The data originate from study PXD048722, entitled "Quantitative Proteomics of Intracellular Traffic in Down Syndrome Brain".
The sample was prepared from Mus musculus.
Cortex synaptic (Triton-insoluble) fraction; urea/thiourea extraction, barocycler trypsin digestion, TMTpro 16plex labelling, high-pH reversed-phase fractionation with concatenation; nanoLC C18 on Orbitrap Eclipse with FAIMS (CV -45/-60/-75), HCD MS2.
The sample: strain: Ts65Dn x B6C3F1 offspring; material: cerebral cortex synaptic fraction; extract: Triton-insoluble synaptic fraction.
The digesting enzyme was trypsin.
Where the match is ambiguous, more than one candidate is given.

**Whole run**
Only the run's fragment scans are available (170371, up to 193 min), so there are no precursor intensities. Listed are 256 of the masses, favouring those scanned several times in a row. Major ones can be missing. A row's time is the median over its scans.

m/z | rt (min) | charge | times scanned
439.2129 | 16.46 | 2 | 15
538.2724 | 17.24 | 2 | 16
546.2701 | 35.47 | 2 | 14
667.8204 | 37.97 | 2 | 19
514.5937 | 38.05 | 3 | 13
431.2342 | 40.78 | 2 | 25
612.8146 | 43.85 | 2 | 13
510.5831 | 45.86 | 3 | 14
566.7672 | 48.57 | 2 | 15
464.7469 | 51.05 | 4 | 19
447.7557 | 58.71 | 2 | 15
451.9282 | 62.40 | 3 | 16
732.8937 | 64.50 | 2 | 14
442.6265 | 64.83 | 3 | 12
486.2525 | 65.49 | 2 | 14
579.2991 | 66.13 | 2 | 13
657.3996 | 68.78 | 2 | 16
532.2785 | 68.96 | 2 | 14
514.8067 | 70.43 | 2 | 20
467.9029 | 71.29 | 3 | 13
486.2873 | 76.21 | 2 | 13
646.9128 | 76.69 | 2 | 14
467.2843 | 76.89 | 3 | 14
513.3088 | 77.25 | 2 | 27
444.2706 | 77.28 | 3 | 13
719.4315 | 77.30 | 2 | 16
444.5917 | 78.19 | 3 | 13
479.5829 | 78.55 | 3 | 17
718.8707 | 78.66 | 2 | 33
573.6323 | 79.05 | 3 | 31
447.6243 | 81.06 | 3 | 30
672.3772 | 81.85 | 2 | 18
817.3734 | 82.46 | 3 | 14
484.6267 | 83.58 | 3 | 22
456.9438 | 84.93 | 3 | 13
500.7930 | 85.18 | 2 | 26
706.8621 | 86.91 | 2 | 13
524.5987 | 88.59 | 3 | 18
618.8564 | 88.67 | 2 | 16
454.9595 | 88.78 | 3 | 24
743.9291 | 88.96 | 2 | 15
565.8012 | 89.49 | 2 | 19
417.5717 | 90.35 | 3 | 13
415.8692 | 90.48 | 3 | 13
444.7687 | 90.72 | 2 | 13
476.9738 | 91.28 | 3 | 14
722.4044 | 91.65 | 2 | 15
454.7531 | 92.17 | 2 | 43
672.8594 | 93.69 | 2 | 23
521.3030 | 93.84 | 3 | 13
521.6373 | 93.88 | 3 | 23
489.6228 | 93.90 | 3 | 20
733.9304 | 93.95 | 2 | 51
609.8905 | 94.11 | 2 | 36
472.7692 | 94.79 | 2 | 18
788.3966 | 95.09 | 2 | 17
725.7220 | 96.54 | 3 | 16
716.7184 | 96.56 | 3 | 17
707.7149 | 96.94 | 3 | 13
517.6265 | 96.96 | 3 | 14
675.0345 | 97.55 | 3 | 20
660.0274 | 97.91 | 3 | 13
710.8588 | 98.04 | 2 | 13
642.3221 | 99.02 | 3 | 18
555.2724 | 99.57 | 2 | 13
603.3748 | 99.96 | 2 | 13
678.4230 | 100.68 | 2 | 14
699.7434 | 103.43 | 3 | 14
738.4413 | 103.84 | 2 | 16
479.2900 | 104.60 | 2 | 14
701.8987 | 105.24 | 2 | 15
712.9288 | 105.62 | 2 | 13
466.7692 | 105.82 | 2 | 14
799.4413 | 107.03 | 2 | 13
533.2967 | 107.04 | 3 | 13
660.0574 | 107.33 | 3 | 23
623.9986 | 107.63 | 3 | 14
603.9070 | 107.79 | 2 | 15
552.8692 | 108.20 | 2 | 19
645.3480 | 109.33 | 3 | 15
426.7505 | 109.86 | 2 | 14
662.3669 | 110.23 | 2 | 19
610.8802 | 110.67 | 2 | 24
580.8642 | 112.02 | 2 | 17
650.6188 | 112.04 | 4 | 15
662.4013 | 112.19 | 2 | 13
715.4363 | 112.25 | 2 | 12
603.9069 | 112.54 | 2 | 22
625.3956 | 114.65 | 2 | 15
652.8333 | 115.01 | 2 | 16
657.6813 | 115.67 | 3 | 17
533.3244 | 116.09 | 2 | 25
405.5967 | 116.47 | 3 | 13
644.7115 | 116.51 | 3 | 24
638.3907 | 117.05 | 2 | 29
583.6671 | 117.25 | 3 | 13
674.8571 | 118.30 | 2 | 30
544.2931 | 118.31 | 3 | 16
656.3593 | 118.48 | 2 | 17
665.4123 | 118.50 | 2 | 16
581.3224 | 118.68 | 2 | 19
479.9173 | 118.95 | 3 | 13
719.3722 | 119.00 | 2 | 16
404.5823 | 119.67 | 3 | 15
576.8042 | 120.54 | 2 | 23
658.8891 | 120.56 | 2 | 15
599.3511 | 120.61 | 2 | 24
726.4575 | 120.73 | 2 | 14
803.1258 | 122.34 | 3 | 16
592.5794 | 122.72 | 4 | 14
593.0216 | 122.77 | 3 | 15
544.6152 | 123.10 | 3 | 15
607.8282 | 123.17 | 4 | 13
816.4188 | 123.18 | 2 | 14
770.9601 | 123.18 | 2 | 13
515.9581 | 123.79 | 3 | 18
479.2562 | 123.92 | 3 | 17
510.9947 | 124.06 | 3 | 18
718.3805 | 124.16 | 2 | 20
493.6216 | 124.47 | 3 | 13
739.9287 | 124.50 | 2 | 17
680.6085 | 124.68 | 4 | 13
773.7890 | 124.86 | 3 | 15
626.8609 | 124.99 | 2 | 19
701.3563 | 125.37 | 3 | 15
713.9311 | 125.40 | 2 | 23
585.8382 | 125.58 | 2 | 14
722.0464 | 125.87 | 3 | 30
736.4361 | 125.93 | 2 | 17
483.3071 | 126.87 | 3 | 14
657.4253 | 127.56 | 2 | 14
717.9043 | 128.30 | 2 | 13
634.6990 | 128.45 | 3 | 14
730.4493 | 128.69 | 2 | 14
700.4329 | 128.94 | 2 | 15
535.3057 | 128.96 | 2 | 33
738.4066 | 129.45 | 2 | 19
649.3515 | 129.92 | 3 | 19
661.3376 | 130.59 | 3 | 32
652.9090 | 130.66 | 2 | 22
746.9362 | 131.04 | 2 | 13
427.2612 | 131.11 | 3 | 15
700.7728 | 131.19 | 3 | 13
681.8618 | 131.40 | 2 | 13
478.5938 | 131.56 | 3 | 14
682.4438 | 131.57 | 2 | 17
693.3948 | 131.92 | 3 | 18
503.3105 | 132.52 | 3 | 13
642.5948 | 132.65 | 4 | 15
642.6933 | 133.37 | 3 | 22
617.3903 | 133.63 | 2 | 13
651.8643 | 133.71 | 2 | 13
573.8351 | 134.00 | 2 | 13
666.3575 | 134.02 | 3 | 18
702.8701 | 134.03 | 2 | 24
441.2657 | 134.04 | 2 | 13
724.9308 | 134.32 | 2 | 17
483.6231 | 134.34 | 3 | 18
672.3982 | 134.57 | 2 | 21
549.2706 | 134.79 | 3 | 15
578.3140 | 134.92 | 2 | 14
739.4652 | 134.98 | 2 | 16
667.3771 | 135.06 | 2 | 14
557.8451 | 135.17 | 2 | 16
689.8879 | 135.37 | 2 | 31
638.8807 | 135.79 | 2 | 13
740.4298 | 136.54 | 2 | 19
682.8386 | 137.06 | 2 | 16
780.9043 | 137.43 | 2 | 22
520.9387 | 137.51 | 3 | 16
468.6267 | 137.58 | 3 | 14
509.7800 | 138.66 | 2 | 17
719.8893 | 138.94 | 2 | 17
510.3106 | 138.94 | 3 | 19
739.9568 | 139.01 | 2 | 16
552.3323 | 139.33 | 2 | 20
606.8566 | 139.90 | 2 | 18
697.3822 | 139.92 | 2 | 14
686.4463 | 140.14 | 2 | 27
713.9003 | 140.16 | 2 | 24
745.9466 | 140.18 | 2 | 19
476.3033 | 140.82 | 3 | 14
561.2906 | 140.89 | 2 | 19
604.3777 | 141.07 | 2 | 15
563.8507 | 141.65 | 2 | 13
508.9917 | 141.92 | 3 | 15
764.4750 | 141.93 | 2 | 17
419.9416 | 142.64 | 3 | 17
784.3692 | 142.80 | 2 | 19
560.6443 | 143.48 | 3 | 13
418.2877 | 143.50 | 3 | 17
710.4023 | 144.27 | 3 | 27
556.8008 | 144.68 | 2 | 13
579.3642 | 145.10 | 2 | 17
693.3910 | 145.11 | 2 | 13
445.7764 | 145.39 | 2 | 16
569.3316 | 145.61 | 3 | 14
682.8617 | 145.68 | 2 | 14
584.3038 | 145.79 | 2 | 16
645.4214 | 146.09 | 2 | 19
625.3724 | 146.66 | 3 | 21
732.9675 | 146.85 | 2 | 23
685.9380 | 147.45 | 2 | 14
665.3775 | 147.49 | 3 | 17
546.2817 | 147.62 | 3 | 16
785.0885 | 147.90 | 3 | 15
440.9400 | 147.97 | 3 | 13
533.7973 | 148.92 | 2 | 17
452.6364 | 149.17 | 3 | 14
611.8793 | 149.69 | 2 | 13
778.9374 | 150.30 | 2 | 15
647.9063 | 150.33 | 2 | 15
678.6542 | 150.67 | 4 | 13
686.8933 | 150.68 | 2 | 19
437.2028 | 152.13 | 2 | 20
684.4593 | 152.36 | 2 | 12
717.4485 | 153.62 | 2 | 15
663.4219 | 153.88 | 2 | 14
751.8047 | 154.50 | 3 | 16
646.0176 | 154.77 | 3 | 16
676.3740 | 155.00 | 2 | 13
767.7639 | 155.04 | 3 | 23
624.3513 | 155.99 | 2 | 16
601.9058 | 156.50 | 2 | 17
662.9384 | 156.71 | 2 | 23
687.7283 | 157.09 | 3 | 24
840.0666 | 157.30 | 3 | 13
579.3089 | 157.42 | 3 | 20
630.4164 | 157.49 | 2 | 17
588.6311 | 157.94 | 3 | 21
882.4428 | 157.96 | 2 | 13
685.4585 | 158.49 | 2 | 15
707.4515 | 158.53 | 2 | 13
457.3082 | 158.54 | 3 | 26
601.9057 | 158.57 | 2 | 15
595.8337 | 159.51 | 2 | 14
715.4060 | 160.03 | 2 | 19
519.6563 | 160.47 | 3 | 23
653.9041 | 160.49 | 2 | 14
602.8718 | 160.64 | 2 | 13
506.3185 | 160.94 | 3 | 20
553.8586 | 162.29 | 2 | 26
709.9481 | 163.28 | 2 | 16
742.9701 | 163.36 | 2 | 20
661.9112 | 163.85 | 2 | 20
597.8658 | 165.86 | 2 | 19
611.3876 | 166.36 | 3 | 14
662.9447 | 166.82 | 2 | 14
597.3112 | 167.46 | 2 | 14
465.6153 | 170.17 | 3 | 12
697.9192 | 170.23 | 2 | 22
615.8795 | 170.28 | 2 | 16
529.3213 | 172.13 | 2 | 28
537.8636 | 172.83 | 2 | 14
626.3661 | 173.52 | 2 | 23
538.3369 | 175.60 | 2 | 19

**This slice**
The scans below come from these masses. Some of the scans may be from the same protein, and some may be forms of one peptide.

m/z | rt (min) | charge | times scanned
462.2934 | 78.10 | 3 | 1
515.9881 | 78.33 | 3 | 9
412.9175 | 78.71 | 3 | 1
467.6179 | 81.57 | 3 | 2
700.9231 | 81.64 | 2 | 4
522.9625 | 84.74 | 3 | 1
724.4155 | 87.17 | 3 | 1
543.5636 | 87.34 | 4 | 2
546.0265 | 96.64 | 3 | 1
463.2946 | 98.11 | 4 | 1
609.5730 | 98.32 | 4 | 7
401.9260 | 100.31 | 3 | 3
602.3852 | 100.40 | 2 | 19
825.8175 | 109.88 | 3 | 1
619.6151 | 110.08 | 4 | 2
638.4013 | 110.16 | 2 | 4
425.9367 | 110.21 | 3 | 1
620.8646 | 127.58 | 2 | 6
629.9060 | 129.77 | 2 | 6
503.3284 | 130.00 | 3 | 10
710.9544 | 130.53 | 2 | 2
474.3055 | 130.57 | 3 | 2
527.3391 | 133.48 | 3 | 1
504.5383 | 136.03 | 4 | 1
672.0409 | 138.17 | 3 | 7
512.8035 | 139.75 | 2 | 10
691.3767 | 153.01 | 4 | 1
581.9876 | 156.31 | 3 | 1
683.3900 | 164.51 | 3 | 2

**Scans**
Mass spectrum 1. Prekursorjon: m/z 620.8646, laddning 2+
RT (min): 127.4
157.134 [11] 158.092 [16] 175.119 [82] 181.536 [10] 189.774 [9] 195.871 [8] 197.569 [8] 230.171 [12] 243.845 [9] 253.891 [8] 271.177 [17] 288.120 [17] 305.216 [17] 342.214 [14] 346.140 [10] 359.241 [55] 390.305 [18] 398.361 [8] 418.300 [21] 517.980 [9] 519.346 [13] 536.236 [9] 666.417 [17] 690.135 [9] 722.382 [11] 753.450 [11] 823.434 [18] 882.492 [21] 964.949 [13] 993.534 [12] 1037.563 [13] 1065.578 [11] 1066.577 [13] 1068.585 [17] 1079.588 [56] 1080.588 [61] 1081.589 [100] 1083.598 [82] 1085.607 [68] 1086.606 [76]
Top candidate: [+304.2071]-LTFSEAIR (99%)
Marked peaks:
y1 +R	175.119
y3 +AI	359.241
y6 +FSE	722.382
y7 +T	823.434
b1 +[+304.2071]-L	418.300
b2 +T	519.346
b3 +F	666.417
b4 +S	753.450
b5 +E	882.492
y1-NH3	158.092
y2-NH3	271.177
y3-NH3	342.214
a1	390.305
internal-SEA	288.120
tag ion	305.216

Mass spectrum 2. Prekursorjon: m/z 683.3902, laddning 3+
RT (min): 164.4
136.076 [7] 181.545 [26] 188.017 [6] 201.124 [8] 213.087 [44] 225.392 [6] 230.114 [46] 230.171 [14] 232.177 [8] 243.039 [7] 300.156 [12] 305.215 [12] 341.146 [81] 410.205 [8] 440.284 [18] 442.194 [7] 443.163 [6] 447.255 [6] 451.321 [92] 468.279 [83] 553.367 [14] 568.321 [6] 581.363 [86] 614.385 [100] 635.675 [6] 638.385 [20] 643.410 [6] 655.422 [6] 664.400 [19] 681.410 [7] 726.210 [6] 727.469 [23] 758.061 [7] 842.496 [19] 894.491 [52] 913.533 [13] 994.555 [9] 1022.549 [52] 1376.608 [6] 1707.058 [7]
Top candidate: [+304.2071]-YITPDQLADLYK[+304.2071] (99%)
Marked peaks:
y1 +K[+304.2071]	451.321
y2 +Y	614.385
y3 +L	727.469
y4 +D	842.496
y5 +A	913.533
b1 +[+304.2071]-Y	468.279
b2 +I	581.363
b5 +TPD	894.491
b6 +Q	1022.549
b3-H2O	664.400
a1	440.284
a2	553.367
a6	994.555
internal-PD	213.087
internal-LAD	300.156
internal-PDQ	341.146
internal-TPDQ	442.194
immonium Y	136.076
tag ion	305.215

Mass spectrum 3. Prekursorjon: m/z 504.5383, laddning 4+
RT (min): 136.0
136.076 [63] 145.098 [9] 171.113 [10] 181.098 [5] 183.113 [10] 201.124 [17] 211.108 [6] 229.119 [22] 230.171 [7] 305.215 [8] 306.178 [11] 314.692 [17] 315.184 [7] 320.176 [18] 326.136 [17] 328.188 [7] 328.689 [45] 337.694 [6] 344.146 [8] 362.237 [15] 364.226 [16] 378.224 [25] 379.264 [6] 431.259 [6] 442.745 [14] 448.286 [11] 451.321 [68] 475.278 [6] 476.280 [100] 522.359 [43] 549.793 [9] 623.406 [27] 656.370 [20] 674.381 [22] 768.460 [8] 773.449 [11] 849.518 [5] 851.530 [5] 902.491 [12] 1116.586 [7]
Top candidate: [+304.2071]-GNPTVEVDLYTAK[+304.2071] (99%)
Marked peaks:
y1 +K[+304.2071]	451.321
y2 +A	522.359
y3 +T	623.406
b1 +[+304.2071]-G	362.237
b2 +N	476.280
b4 +PT	674.381
b5 +V	773.449
b6 +E	902.491
b8 +VD	1116.586
y4-H2O	768.460
b4-H2O	656.370
a2	448.286
internal-TV-H2O	183.113
internal-TV	201.124
internal-VE-H2O	211.108
internal-VE	229.119
internal-EVD-H2O	326.136
internal-VEV	328.188
internal-EVD	344.146
immonium Y	136.076
tag ion	305.215

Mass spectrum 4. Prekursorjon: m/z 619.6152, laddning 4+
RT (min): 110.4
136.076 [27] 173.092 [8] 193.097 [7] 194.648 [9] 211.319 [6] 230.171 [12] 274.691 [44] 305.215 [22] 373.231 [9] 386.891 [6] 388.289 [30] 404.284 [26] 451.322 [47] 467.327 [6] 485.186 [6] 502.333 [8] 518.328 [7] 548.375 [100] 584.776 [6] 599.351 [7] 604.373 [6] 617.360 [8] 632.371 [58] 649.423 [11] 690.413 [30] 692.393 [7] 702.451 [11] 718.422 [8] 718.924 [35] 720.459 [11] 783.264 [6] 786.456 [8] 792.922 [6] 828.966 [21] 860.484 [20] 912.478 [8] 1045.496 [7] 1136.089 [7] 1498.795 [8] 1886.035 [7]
Top candidate: [+304.2071]-VGGNLDSK[+304.2071]GYGVATPK[+304.2071] (99%)
Marked peaks:
y1 +K[+304.2071]	451.322
y2 +P	548.375
y2^2	274.691
y3 +T	649.423
y4 +A	720.459
b1 +[+304.2071]-V	404.284
b3 +GG	518.328
b4 +N	632.371
b6 +LD	860.484
b8^2 +SK[+304.2071]	690.413
b9^2 +G	718.924
b11^2 +YG	828.966
y4-H2O	702.451
a4	604.373
internal-AT	173.092
internal-DSK[+304.2071]G	692.393
immonium Y	136.076
tag ion	305.215

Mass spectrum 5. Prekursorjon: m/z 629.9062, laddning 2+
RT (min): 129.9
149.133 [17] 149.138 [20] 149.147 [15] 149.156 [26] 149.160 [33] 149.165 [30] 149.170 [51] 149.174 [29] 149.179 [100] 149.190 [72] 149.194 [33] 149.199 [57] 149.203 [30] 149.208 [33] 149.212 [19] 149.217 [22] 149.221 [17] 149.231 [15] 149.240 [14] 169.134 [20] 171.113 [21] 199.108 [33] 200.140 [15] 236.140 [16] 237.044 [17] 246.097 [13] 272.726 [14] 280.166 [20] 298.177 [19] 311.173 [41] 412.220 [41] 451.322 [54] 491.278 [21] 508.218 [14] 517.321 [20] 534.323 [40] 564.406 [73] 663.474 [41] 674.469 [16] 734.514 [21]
Top candidate: TPVNLAVLK[+304.2071] (99%)
Marked peaks:
y1 +K[+304.2071]	451.322
y2 +L	564.406
y3 +V	663.474
y4 +A	734.514
b2 +TP	199.108
b3 +V	298.177
b4 +N	412.220
b3-H2O	280.166
a2	171.113
internal-PVN	311.173

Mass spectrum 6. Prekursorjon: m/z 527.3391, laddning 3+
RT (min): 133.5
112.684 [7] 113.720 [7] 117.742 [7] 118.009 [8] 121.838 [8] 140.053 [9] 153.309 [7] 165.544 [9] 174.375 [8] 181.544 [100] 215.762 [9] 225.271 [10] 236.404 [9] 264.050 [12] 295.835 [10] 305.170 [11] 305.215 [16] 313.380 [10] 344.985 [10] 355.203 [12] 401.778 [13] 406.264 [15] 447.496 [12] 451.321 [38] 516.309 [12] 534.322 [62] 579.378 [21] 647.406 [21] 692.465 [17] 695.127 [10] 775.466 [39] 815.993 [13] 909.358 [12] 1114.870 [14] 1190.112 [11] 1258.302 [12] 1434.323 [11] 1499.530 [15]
Top candidate: [+304.2071]-TQLQLLQK[+304.2071] (99%)
Marked peaks:
y1 +K[+304.2071]	451.321
y2 +Q	579.378
y3 +L	692.465
b1 +[+304.2071]-T	406.264
b2 +Q	534.322
b3 +L	647.406
b4 +Q	775.466
b2-H2O	516.309
tag ion	305.215

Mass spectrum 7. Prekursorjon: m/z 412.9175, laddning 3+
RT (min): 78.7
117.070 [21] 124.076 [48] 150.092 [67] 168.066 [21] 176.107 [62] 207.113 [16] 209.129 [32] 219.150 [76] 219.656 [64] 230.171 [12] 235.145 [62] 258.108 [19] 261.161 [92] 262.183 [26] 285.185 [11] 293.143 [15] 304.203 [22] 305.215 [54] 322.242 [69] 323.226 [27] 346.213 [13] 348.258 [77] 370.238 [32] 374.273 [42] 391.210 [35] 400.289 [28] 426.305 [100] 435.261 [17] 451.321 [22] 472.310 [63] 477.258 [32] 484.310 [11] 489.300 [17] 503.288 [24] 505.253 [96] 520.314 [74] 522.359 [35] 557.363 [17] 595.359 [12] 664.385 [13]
Top candidate: SFRNPLAK[+304.2071] (70%)
Marked peaks:
y1 +K[+304.2071]	451.321
y2 +A	522.359
b3 +SFR	391.210
b4 +N	505.253
b5-NH3^2	293.143
a2	207.113
a4	477.258
tag ion	305.215

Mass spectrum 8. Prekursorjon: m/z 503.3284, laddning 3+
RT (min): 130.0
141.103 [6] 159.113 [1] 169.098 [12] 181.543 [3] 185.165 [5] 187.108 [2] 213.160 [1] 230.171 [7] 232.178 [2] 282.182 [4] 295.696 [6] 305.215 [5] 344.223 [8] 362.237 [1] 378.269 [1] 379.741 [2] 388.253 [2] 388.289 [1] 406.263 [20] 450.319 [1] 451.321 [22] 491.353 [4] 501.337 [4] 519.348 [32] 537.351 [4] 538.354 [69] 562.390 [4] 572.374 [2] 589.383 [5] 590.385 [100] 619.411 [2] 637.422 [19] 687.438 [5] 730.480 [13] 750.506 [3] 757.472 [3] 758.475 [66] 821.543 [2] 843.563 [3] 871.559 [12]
Top candidate: [+304.2071]-TIAPALVSK[+304.2071] (99%)
Marked peaks:
y1 +K[+304.2071]	451.321
y2 +S	538.354
y3 +V	637.422
y4 +L	750.506
y5 +A	821.543
b1 +[+304.2071]-T	406.263
b2 +I	519.348
b3 +A	590.385
b4 +P	687.438
b5 +A	758.475
b6 +L	871.559
y3-H2O	619.411
b2-H2O	501.337
b3-H2O	572.374
a1	378.269
a2	491.353
a3	562.390
a5	730.480
a6	843.563
internal-AP-CO	141.103
internal-VS-CO	159.113
internal-AP	169.098
internal-LV-CO	185.165
internal-VS	187.108
internal-LV	213.160
internal-IAP	282.182
tag ion	305.215

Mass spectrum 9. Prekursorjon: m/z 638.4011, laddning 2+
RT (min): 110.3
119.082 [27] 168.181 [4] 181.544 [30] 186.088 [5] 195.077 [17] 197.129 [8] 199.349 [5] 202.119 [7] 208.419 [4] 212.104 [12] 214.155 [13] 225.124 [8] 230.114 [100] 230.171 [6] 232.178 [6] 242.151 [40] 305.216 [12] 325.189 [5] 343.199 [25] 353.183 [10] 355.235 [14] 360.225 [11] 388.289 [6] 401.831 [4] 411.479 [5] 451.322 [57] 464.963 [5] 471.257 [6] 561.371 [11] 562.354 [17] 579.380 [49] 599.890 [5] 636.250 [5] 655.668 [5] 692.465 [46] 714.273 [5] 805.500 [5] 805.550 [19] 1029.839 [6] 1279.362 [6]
Compared with scan 6, the neutral mass is about 304.21 Da lighter. Recurring here: that scan's y1, y2 and y3. Moved by the same mass: scan 6's b2 to 230.114, b3 to 343.199, b4 to 471.257.
Top candidate: TQLQLLQK[+304.2071] (99%)
Marked peaks:
y1 +K[+304.2071]	451.322
y2 +Q	579.380
y3 +L	692.465
y4 +L	805.550
b2 +TQ	230.114
b3 +L	343.199
b4 +Q	471.257
y2-H2O	561.371
y2-NH3	562.354
b2-H2O	212.104
b3-H2O	325.189
a2	202.119
internal-QL-CO	214.155
internal-QL	242.151
internal-LQL	355.235
tag ion	305.216

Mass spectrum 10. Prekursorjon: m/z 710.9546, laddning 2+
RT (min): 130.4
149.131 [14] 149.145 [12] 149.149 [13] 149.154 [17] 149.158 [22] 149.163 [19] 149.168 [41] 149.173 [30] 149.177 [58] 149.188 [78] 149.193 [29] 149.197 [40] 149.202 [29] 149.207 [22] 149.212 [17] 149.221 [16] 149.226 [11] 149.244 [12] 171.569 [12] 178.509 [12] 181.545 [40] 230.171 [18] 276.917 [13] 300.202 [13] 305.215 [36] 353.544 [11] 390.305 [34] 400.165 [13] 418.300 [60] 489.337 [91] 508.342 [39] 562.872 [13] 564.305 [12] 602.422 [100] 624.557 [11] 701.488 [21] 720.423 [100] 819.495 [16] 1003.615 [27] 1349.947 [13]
Top candidate: [+304.2071]-IAIVPDGK[+304.2071] (95%)
Marked peaks:
y2 +GK[+304.2071]	508.342
y4 +PD	720.423
y5 +V	819.495
y7 +AI	1003.615
b1 +[+304.2071]-I	418.300
b2 +A	489.337
b3 +I	602.422
b4 +V	701.488
a1	390.305
tag ion	305.215

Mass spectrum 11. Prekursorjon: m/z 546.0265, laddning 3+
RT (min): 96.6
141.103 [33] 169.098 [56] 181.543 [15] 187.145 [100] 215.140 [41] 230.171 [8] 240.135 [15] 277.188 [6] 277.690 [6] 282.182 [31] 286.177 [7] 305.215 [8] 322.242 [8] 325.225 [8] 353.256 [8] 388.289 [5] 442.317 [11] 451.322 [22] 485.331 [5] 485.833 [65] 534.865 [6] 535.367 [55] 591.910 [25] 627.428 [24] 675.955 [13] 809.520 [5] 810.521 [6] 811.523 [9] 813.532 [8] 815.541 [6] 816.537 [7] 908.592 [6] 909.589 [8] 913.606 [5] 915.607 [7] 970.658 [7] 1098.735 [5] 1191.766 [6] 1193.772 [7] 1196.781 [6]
Top candidate: TIAPALVSK[+304.2071]K[+304.2071] (99%)
Marked peaks:
y1 +K[+304.2071]	451.322
y2^2 +K[+304.2071]	442.317
y3 +S	970.658
y3^2	485.833
y4^2 +V	535.367
y5^2 +L	591.910
y6^2 +A	627.428
y7^2 +P	675.955
b2 +TI	215.140
b3 +A	286.177
a2	187.145
internal-AP-CO	141.103
internal-AP	169.098
internal-APA	240.135
internal-IAP	282.182
tag ion	305.215

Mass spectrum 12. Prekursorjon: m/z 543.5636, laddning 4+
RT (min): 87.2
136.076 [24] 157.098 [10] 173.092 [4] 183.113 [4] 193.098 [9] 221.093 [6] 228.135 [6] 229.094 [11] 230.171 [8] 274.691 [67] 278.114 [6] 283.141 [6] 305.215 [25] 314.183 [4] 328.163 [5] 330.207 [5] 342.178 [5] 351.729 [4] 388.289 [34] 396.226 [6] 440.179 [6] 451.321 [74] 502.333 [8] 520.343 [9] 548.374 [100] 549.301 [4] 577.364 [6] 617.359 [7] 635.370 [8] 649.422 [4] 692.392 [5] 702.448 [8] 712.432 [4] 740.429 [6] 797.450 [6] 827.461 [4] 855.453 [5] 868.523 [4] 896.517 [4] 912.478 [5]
Compared with scan 4, this peptide measures about 304.21 Da lighter. Shared peaks include that scan's y1, y2, y2^2 and y3. Shifted by that mass: scan 4's b4 to 328.163.
Top candidate: VGGNLDSK[+304.2071]GYGVATPK[+304.2071] (80%)
Marked peaks:
y1 +K[+304.2071]	451.321
y2 +P	548.374
y2^2	274.691
y3 +T	649.422
b2 +VG	157.098
b4 +GN	328.163
y4-H2O	702.448
y4-H2O^2	351.729
internal-AT	173.092
internal-GY-CO	193.098
internal-GY	221.093
internal-NL	228.135
internal-GGN	229.094
internal-GYG	278.114
internal-GGNL	342.178
internal-SK[+304.2071]-H2O	502.333
internal-SK[+304.2071]	520.343
internal-SK[+304.2071]G	577.364
internal-DSK[+304.2071]-H2O	617.359
internal-DSK[+304.2071]	635.370
internal-DSK[+304.2071]G	692.392
internal-SK[+304.2071]GY	740.429
immonium Y	136.076
tag ion	305.215

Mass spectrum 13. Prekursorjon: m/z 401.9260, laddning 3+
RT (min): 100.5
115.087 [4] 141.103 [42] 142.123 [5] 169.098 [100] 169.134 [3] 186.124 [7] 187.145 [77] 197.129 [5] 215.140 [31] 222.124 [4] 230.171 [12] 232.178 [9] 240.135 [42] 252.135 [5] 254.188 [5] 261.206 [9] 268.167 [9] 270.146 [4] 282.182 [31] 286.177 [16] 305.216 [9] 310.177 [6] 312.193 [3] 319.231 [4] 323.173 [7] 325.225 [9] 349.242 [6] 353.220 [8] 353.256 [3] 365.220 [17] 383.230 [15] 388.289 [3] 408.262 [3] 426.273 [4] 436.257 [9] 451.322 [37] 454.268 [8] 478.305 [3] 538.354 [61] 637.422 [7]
Against scan 8, this peptide measures about 304.21 Da lighter. The peaks in common include that scan's y1, y2 and y3. Moved by the same mass: scan 8's b2 to 215.140, b3 to 286.177, b4 to 383.230, b5 to 454.268.
Top candidate: TIAPALVSK[+304.2071] (99%)
Marked peaks:
y1 +K[+304.2071]	451.322
y2 +S	538.354
y3 +V	637.422
b2 +TI	215.140
b3 +A	286.177
b4 +P	383.230
b5 +A	454.268
b2-H2O	197.129
b3-H2O	268.167
b4-H2O	365.220
b5-H2O	436.257
a2	187.145
a5	426.273
internal-AP-CO	141.103
internal-AP	169.098
internal-APA	240.135
internal-IAP	282.182
internal-IAPA	353.220
tag ion	305.216

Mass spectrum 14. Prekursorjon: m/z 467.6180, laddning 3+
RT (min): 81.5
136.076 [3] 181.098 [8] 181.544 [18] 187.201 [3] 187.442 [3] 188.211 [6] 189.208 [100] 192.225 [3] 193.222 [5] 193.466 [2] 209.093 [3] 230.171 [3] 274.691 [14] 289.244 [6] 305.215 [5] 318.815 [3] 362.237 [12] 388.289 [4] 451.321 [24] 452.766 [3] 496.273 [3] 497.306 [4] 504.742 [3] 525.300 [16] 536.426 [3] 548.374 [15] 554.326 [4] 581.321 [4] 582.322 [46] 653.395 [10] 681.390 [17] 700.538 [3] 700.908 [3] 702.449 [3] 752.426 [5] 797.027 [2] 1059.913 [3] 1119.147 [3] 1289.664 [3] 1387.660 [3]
Against scan 4, this peptide measures about 1074.60 Da lighter. The peaks in common include that scan's y1, y2 and y2^2.
Top candidate: [+304.2071]-GYGVATPK[+304.2071] (99%)
Marked peaks:
y1 +K[+304.2071]	451.321
y2 +P	548.374
y2^2	274.691
b1 +[+304.2071]-G	362.237
b2 +Y	525.300
b3 +G	582.322
b4 +V	681.390
b5 +A	752.426
y4-H2O	702.449
a2	497.306
a3	554.326
a4	653.395
immonium Y	136.076
tag ion	305.215

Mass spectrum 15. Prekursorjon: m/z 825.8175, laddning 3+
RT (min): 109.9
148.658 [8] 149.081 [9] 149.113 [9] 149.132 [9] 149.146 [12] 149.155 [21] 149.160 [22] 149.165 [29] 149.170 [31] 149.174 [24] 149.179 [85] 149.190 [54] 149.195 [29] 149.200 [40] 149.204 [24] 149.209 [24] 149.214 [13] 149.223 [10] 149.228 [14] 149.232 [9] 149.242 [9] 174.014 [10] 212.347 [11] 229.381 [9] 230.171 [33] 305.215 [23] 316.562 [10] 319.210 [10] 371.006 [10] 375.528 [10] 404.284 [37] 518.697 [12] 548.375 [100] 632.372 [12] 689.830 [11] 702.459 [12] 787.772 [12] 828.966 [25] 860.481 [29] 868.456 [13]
The same neutral mass as scan 4, at another charge. The peaks in common include scan 4's b1, b4, b6, b11^2 and y2.
Top candidate: [+304.2071]-VGGNLDSK[+304.2071]GYGVATPK[+304.2071] (90%)
Marked peaks:
y2 +PK[+304.2071]	548.375
b1 +[+304.2071]-V	404.284
b4 +GGN	632.372
b6 +LD	860.481
b11^2	828.966
tag ion	305.215

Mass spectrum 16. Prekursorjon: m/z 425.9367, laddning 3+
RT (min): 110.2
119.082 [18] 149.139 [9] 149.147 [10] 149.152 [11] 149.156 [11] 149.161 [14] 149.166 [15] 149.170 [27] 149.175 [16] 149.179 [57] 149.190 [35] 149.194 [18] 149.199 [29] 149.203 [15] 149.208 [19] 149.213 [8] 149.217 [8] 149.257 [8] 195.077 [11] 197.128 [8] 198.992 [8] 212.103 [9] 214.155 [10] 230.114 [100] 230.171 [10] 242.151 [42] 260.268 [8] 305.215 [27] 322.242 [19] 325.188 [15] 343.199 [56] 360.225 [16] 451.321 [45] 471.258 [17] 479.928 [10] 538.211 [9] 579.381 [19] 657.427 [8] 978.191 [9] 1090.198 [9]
The same neutral mass as scan 9, in a different charge state and at about the same time. Recurring here: scan 9's b2, b3, b4, y1 and y2.
Top candidate: TQLQLLQK[+304.2071] (99%)
Marked peaks:
y1 +K[+304.2071]	451.321
y2 +Q	579.381
b2 +TQ	230.114
b3 +L	343.199
b4 +Q	471.258
b2-H2O	212.103
b3-H2O	325.188
tag ion	305.215

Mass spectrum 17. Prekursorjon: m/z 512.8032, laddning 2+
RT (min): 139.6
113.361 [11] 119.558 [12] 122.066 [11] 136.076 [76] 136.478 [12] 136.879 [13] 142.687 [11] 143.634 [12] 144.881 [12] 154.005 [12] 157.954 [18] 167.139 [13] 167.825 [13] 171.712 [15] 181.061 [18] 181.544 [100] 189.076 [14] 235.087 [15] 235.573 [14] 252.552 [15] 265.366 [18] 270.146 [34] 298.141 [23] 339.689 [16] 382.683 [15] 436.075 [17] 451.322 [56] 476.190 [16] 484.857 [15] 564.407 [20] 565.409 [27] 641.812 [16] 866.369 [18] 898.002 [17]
Top candidate: unassigned

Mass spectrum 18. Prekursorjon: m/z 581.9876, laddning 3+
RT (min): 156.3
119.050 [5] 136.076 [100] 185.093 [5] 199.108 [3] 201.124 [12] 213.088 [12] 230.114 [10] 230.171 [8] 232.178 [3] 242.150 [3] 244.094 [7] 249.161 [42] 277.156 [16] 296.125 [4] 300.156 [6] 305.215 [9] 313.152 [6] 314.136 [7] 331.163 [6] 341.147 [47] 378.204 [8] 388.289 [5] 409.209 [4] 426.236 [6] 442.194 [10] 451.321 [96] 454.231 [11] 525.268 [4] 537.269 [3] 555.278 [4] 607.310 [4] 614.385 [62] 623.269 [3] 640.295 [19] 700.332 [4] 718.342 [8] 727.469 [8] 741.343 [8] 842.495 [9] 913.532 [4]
Relative to scan 2, this peptide measures about 304.21 Da lighter. Recurring here: that scan's y1, y2, y3, y4 and y5. Shifted by that mass: that scan's b2 to 277.156, b6 to 718.342.
Top candidate: YITPDQLADLYK[+304.2071] (99%)
Marked peaks:
y1 +K[+304.2071]	451.321
y2 +Y	614.385
y3 +L	727.469
y4 +D	842.495
y5 +A	913.532
b2 +YI	277.156
b3 +T	378.204
b6 +PDQ	718.342
b6-H2O	700.332
a2	249.161
internal-PD-CO	185.093
internal-TP	199.108
internal-PD	213.088
internal-QL	242.150
internal-DQ	244.094
internal-TPD-H2O	296.125
internal-LAD	300.156
internal-TPD	314.136
internal-PDQ	341.147
internal-TPDQ	442.194
internal-PDQL	454.231
internal-PDQLA	525.268
internal-PDQLAD	640.295
immonium Y	136.076
tag ion	305.215

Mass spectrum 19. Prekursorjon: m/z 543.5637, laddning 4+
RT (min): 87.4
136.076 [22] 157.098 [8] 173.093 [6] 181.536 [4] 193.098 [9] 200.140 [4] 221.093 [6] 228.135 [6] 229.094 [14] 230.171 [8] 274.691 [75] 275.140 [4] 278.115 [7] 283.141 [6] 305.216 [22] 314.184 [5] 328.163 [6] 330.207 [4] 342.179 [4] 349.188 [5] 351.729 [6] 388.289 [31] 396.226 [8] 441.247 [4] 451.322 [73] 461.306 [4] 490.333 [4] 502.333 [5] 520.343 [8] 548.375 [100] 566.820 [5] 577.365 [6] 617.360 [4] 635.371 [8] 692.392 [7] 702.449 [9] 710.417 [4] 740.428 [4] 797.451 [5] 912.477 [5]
Compared with scan 4, the neutral mass is about 304.21 Da lighter. Recurring here: scan 4's y1, y2 and y2^2. Shifted by that mass, divided by the ion's charge: that scan's b4 to 328.163, b9^2 to 566.820.
Top candidate: VGGNLDSK[+304.2071]GYGVATPK[+304.2071] (85%)
Marked peaks:
y1 +K[+304.2071]	451.322
y2 +P	548.375
y2^2	274.691
b2 +VG	157.098
b4 +GN	328.163
b5 +L	441.247
b9^2	566.820
y4-H2O	702.449
y4-H2O^2	351.729
internal-AT	173.093
internal-GY-CO	193.098
internal-NL-CO	200.140
internal-GY	221.093
internal-NL	228.135
internal-GGN	229.094
internal-GYG	278.115
internal-GGNL	342.179
internal-K[+304.2071]G	490.333
internal-SK[+304.2071]-H2O	502.333
internal-SK[+304.2071]	520.343
internal-SK[+304.2071]G	577.365
internal-DSK[+304.2071]-H2O	617.360
internal-DSK[+304.2071]	635.371
internal-DSK[+304.2071]G	692.392
internal-K[+304.2071]GYG	710.417
internal-SK[+304.2071]GY	740.428
immonium Y	136.076
tag ion	305.216

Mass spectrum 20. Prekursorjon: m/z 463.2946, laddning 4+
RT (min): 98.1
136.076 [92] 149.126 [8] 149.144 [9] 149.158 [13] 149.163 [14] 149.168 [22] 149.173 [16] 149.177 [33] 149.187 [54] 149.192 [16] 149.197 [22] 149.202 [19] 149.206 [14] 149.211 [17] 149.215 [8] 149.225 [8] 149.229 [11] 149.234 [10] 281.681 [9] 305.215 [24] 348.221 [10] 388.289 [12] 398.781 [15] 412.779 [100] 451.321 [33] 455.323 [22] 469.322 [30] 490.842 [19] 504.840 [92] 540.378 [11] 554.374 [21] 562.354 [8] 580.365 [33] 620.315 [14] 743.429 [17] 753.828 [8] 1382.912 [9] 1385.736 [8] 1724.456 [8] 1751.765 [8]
Top candidate: [+304.2071]-SK[+304.2071]IAVYEK[+304.2071] (99%)
Marked peaks:
y1 +K[+304.2071]	451.321
y2 +E	580.365
y3 +Y	743.429
b2^2 +[+304.2071]-SK[+304.2071]	412.779
b3^2 +I	469.322
b4^2 +A	504.840
b5^2 +V	554.374
y2-H2O	562.354
y2-H2O^2	281.681
immonium Y	136.076
tag ion	305.215

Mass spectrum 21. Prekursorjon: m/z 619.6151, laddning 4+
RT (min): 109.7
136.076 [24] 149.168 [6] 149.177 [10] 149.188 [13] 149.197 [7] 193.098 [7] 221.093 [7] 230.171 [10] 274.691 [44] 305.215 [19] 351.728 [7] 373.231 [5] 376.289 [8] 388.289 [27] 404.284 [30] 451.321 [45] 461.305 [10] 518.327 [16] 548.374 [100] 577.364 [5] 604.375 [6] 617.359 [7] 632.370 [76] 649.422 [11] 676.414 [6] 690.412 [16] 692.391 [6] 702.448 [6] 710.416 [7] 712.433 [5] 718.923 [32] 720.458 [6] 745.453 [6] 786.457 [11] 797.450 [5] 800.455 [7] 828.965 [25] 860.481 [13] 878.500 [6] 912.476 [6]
The same precursor as scan 4. The peaks in common include that scan's b8^2, b9^2, b11^2, y1, y2, y2^2, y3 and y4.
Top candidate: [+304.2071]-VGGNLDSK[+304.2071]GYGVATPK[+304.2071] (99%)
Marked peaks:
y1 +K[+304.2071]	451.321
y2 +P	548.374
y2^2	274.691
y3 +T	649.422
y4 +A	720.458
b1 +[+304.2071]-V	404.284
b2 +G	461.305
b3 +G	518.327
b4 +N	632.370
b5 +L	745.453
b6 +D	860.481
b8^2 +SK[+304.2071]	690.412
b9^2 +G	718.923
b10^2 +Y	800.455
b11^2 +G	828.965
b12^2 +V	878.500
y4-H2O	702.448
y4-H2O^2	351.728
b9-NH3^2	710.416
a1	376.289
a4	604.375
internal-GY-CO	193.098
internal-GY	221.093
internal-SK[+304.2071]G	577.364
internal-DSK[+304.2071]G	692.391
immonium Y	136.076
tag ion	305.215

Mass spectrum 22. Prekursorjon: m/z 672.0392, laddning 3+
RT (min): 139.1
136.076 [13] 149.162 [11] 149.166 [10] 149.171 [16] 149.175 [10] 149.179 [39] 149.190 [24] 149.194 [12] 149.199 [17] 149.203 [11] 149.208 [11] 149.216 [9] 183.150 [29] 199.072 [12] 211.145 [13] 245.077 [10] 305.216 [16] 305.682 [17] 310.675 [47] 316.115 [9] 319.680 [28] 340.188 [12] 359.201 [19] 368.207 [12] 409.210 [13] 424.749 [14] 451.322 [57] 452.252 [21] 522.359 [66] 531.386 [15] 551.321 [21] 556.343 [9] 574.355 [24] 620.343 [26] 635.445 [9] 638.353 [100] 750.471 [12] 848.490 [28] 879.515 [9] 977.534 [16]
Top candidate: [+304.2071]-M[+15.9949]VSPIESAEDLAK[+304.2071] (99%)
Marked peaks:
y1 +K[+304.2071]	451.322
y2 +A	522.359
y3 +L	635.445
y4 +D	750.471
y5 +E	879.515
b1 +[+304.2071]-M[+15.9949]	452.252
b2 +V	551.321
b3 +S	638.353
b5 +PI	848.490
b6 +E	977.534
b3-CH4SO	574.355
b3-H2O	620.343
internal-PI-CO	183.150
internal-PI	211.145
internal-ED	245.077
internal-AED	316.115
internal-PIE	340.188
tag ion	305.216

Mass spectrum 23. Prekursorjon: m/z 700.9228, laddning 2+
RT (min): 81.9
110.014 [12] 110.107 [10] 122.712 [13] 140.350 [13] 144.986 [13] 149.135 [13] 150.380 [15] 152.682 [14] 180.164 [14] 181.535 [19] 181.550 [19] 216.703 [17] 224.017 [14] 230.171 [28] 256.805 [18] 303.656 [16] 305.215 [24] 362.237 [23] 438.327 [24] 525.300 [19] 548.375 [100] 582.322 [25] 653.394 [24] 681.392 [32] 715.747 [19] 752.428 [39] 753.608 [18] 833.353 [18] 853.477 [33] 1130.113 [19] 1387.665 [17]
Same neutral mass as scan 14, at another charge and at about the same time. The peaks in common include that scan's b1, b2, b3, b4, b5 and y2.
Top candidate: [+304.2071]-GYGVATPK[+304.2071] (99%)
Marked peaks:
y2 +PK[+304.2071]	548.375
b1 +[+304.2071]-G	362.237
b2 +Y	525.300
b3 +G	582.322
b4 +V	681.392
b5 +A	752.428
b6 +T	853.477
a4	653.394
tag ion	305.215

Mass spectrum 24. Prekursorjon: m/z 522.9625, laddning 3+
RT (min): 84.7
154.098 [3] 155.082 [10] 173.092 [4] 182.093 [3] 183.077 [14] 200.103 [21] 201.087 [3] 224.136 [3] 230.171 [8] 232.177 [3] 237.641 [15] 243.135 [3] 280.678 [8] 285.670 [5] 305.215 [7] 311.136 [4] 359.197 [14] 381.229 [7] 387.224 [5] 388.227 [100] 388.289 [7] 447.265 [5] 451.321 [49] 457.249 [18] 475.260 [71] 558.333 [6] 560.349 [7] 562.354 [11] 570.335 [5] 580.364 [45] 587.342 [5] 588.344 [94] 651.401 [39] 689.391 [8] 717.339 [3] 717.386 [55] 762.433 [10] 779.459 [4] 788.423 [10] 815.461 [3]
Top candidate: [+304.2071]-GHAFAQCPK[+304.2071] (40%) or [+304.2071]-TGGHTGTAEK[+304.2071] (10%)
More than one peptide fits the precursor and some of the fragments.
Marked peaks (best match):
y1 +K[+304.2071]	451.321
b3 +[+304.2071]-GHA	570.335
b3^2	285.670
b4 +F	717.386
b4^2	359.197
b5 +A	788.423

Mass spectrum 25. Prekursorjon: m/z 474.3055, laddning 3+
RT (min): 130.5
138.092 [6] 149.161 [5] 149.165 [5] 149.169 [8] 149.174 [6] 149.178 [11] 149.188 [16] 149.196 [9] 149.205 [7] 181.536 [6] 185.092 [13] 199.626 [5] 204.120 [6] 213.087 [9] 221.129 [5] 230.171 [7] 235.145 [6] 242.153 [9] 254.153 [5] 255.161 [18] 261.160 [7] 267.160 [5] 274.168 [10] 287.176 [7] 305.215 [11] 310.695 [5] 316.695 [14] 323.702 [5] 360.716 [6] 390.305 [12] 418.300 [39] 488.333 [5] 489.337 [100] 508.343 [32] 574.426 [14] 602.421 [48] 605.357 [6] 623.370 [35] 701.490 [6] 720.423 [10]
Same neutral mass as scan 10, in a different charge state and at about the same time. Shared peaks include scan 10's b1, b2, b3, b4, y2 and y4.
Top candidate: [+304.2071]-IAIVPDGK[+304.2071] (98%)
Marked peaks:
y2 +GK[+304.2071]	508.343
y3 +D	623.370
y4 +P	720.423
y4^2	360.716
b1 +[+304.2071]-I	418.300
b2 +A	489.337
b3 +I	602.421
b4 +V	701.490
y3-H2O	605.357
a1	390.305
a3	574.426
internal-PD-CO	185.092
internal-PD	213.087
tag ion	305.215

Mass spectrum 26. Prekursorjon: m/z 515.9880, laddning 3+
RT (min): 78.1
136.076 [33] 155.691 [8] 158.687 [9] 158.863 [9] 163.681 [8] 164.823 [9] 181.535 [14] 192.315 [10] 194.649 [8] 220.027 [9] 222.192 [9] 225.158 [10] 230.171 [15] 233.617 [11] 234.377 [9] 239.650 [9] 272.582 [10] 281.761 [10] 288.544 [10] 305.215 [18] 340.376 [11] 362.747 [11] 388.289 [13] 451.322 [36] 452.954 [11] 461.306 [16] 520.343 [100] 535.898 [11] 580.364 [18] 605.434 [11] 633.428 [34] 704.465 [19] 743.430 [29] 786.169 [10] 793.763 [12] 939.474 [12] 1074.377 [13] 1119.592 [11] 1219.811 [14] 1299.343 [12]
Relative to scan 20, the neutral mass is about 304.21 Da lighter. Shared peaks include scan 20's y1, y2 and y3.
Top candidate: SK[+304.2071]IAVYEK[+304.2071] (99%)
Marked peaks:
y1 +K[+304.2071]	451.322
y2 +E	580.364
y3 +Y	743.430
b2 +SK[+304.2071]	520.343
b3 +I	633.428
b4 +A	704.465
a3	605.434
immonium Y	136.076
tag ion	305.215

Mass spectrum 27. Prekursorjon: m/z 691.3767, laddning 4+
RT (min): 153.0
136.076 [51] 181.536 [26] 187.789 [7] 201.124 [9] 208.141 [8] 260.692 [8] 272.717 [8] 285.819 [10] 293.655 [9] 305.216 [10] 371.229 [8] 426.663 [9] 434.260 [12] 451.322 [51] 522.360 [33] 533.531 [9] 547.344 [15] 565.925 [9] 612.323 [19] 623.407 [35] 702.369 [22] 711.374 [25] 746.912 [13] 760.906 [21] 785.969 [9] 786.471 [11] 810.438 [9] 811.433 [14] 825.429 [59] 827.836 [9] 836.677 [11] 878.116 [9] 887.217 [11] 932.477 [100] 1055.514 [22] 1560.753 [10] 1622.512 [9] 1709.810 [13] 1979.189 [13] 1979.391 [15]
Relative to scan 3, this peptide measures about 747.35 Da heavier. Shared peaks include scan 3's y1, y2 and y3.
Top candidate: [+304.2071]-EIFDSRGNPTVEVDLYTAK[+304.2071] (99%)
Marked peaks:
y1 +K[+304.2071]	451.322
y2 +A	522.360
y3 +T	623.407
y4 +Y	786.471
b1 +[+304.2071]-E	434.260
b2 +I	547.344
b8^2	612.323
b10^2 +PT	711.374
b11^2 +V	760.906
b12^2 +E	825.429
b14^2 +VD	932.477
b10-H2O^2	702.369
internal-TV	201.124
immonium Y	136.076
tag ion	305.216

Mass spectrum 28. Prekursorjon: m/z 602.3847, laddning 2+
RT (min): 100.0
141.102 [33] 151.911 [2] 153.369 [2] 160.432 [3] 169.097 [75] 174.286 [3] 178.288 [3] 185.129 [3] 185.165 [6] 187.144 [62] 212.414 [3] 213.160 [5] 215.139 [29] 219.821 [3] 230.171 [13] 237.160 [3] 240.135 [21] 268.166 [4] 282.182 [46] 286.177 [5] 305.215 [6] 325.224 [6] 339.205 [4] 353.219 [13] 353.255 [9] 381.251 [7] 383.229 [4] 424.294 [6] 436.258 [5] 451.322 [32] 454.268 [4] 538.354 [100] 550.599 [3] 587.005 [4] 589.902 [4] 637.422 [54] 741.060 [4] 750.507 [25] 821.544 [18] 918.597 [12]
Same neutral mass as scan 13, at another charge. Shared peaks include scan 13's b2, b3, b4, b5, y1, y2 and y3.
Top candidate: TIAPALVSK[+304.2071] (99%)
Marked peaks:
y1 +K[+304.2071]	451.322
y2 +S	538.354
y3 +V	637.422
y4 +L	750.507
y5 +A	821.544
y6 +P	918.597
b2 +TI	215.139
b3 +A	286.177
b4 +P	383.229
b5 +A	454.268
b3-H2O	268.166
b5-H2O	436.258
a2	187.144
internal-AP-CO	141.102
internal-AP	169.097
internal-IA	185.129
internal-LV-CO	185.165
internal-LV	213.160
internal-APA	240.135
internal-IAP	282.182
internal-IAPA	353.219
internal-PALV	381.251
tag ion	305.215

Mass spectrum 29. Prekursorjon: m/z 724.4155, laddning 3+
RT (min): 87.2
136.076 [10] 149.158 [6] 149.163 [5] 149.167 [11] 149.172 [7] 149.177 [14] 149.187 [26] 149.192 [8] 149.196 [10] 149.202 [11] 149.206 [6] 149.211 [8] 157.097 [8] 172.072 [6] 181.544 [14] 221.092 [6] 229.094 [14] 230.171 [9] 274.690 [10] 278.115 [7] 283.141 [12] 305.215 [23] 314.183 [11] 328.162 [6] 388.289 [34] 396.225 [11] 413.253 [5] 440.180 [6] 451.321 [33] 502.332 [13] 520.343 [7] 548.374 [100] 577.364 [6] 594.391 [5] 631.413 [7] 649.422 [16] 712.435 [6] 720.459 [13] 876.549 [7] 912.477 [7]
The same neutral mass as scan 19, in a different charge state and at about the same time. The peaks in common include scan 19's b2, b4, y1, y2 and y2^2.
Top candidate: VGGNLDSK[+304.2071]GYGVATPK[+304.2071] (90%)
Marked peaks:
y1 +K[+304.2071]	451.321
y2 +P	548.374
y2^2	274.690
y3 +T	649.422
y4 +A	720.459
y6 +GV	876.549
b2 +VG	157.097
b4 +GN	328.162
y3-H2O	631.413
internal-GN	172.072
internal-GY	221.092
internal-GGN	229.094
internal-GYG	278.115
internal-SK[+304.2071]-H2O	502.332
internal-SK[+304.2071]	520.343
internal-SK[+304.2071]G	577.364
immonium Y	136.076
tag ion	305.215

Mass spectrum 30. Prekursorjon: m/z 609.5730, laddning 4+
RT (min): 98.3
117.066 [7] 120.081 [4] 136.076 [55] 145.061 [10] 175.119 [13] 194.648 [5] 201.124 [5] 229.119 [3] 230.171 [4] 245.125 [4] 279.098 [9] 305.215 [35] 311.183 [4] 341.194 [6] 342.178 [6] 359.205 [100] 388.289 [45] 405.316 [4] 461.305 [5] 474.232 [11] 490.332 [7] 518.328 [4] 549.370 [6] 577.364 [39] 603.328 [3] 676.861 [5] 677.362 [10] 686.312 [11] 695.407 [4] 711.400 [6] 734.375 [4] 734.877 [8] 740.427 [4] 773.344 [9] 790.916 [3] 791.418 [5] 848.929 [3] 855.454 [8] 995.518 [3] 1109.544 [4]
Top candidate: SGK[+304.2071]YDLDFK[+304.2071]SPDDPSR (99%)
Marked peaks:
y1 +R	175.119
y3 +PS	359.205
y4 +D	474.232
y6 +PD	686.312
y7 +S	773.344
y8^2 +K[+304.2071]	603.328
y9^2 +F	676.861
y10^2 +D	734.375
y11^2 +L	790.916
b2 +SG	145.061
b3 +K[+304.2071]	577.364
b4 +Y	740.427
b5 +D	855.454
y2-NH3	245.125
y3-H2O	341.194
y3-NH3	342.178
a2	117.066
a3	549.370
internal-DL-CO	201.124
internal-DL	229.119
internal-YD	279.098
internal-GK[+304.2071]	490.332
internal-DFK[+304.2071]	695.407
internal-K[+304.2071]YD	711.400
immonium F	120.081
immonium Y	136.076
tag ion	305.215
y11^2+i	791.418

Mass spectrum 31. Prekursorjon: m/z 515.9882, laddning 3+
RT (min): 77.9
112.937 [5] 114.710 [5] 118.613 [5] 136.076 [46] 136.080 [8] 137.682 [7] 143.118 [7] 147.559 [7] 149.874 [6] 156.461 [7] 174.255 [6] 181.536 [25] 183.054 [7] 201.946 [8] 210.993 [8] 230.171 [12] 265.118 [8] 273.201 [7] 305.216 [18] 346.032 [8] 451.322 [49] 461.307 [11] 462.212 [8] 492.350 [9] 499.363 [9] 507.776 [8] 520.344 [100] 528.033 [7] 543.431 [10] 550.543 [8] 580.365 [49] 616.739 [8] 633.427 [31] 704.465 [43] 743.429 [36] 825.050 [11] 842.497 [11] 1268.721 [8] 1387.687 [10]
Same precursor as scan 26 and at about the same time. Recurring here: that scan's b2, b3, b4, y1, y2 and y3.
Top candidate: SK[+304.2071]IAVYEK[+304.2071] (99%)
Marked peaks:
y1 +K[+304.2071]	451.322
y2 +E	580.365
y3 +Y	743.429
y4 +V	842.497
b2 +SK[+304.2071]	520.344
b3 +I	633.427
b4 +A	704.465
a2	492.350
immonium Y	136.076
tag ion	305.216

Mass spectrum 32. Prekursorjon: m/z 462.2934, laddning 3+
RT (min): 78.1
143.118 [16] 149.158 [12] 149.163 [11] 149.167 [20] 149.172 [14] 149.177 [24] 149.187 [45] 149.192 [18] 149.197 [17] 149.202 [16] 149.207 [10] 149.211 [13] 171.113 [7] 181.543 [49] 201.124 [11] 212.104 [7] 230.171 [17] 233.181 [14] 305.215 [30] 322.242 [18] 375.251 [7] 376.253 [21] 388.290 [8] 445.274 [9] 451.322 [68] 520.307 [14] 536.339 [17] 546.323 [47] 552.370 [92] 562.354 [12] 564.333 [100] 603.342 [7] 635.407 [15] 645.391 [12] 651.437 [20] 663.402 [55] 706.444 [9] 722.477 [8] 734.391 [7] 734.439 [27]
Top candidate: [+304.2071]-ASTVAVTK[+304.2071] (99%)
Marked peaks:
y1 +K[+304.2071]	451.322
y2 +T	552.370
y3 +V	651.437
y4 +A	722.477
b1 +[+304.2071]-A	376.253
b3 +ST	564.333
b4 +V	663.402
b5 +A	734.439
b2-H2O	445.274
b3-H2O	546.323
b4-H2O	645.391
a3	536.339
a4	635.407
a5	706.444
internal-VA-CO	143.118
internal-VA	171.113
internal-TV	201.124
tag ion	305.215

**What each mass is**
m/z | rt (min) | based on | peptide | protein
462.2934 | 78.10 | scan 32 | [+304.2071]-ASTVAVTK[+304.2071] | Golga3
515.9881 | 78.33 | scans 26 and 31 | SK[+304.2071]IAVYEK[+304.2071] | Gria4 (or a close relative)
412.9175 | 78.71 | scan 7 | SFRNPLAK[+304.2071] (uncertain) | Eno1, if the peptide is right
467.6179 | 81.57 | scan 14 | [+304.2071]-GYGVATPK[+304.2071] | Gria4 (or a close relative)
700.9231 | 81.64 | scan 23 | [+304.2071]-GYGVATPK[+304.2071] | Gria4 (or a close relative)
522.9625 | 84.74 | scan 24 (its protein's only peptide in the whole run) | [+304.2071]-GHAFAQCPK[+304.2071] (only a guess) | Zcchc3, if the peptide is right (rests on one peptide)
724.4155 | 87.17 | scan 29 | VGGNLDSK[+304.2071]GYGVATPK[+304.2071] | Gria4 (or a close relative)
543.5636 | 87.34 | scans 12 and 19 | VGGNLDSK[+304.2071]GYGVATPK[+304.2071] | Gria4 (or a close relative)
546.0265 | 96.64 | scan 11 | TIAPALVSK[+304.2071]K[+304.2071] | Eno1
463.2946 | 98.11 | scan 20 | [+304.2071]-SK[+304.2071]IAVYEK[+304.2071] | Gria4 (or a close relative)
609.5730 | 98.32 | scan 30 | SGK[+304.2071]YDLDFK[+304.2071]SPDDPSR | Eno1
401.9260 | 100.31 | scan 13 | TIAPALVSK[+304.2071] | Eno1
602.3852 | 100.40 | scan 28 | TIAPALVSK[+304.2071] | Eno1
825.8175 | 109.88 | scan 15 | [+304.2071]-VGGNLDSK[+304.2071]GYGVATPK[+304.2071] | Gria4 (or a close relative)
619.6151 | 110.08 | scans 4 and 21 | [+304.2071]-VGGNLDSK[+304.2071]GYGVATPK[+304.2071] | Gria4 (or a close relative)
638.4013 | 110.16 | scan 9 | TQLQLLQK[+304.2071] | Golga3
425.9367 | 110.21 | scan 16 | TQLQLLQK[+304.2071] | Golga3
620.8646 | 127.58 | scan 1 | [+304.2071]-LTFSEAIR | Gria4
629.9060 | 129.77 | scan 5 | TPVNLAVLK[+304.2071] | Gria4 (or a close relative)
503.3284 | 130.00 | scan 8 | [+304.2071]-TIAPALVSK[+304.2071] | Eno1
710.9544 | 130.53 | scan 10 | [+304.2071]-IAIVPDGK[+304.2071] | Gria4
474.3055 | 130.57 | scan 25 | [+304.2071]-IAIVPDGK[+304.2071] | Gria4
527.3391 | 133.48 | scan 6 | [+304.2071]-TQLQLLQK[+304.2071] | Golga3
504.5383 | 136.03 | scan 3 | [+304.2071]-GNPTVEVDLYTAK[+304.2071] | Eno1 (or a close relative)
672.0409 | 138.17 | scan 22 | [+304.2071]-M[+15.9949]VSPIESAEDLAK[+304.2071] | Gria4 (or a close relative)
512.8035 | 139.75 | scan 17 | unassigned | -
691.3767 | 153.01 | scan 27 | [+304.2071]-EIFDSRGNPTVEVDLYTAK[+304.2071] | Eno1
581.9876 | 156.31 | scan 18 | YITPDQLADLYK[+304.2071] | Eno1
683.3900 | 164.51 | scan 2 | [+304.2071]-YITPDQLADLYK[+304.2071] | Eno1

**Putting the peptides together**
- Scans 1, 4, 5, 10, 14, 15, 19, 20, 21, 22, 23, 25, 26, 29 and 31: 7 peptides of Glutamate receptor 4 (Gria4, Q9Z2W8). These scans cover residues 464-471, 651-663, 684-691, 745-760, 766-774 and 849-856 of its 902 residues. 5 of the peptides could also come from a close relative. Scan 12 may belong here too.
- Scans 2, 3, 8, 11, 13, 18, 27, 28 and 30: 6 peptides of Alpha-enolase (Eno1, P17182). These scans cover residues 10-28, 72-81 and 254-281 of its 434 residues. 1 of the peptides could also come from a close relative. Scan 7 may belong here too.
- Scans 6, 9, 16 and 32: 2 peptides of Golgin subfamily A member 3 (Golga3, P55937). These scans cover residues 201-208 and 1259-1266 of its 1487 residues.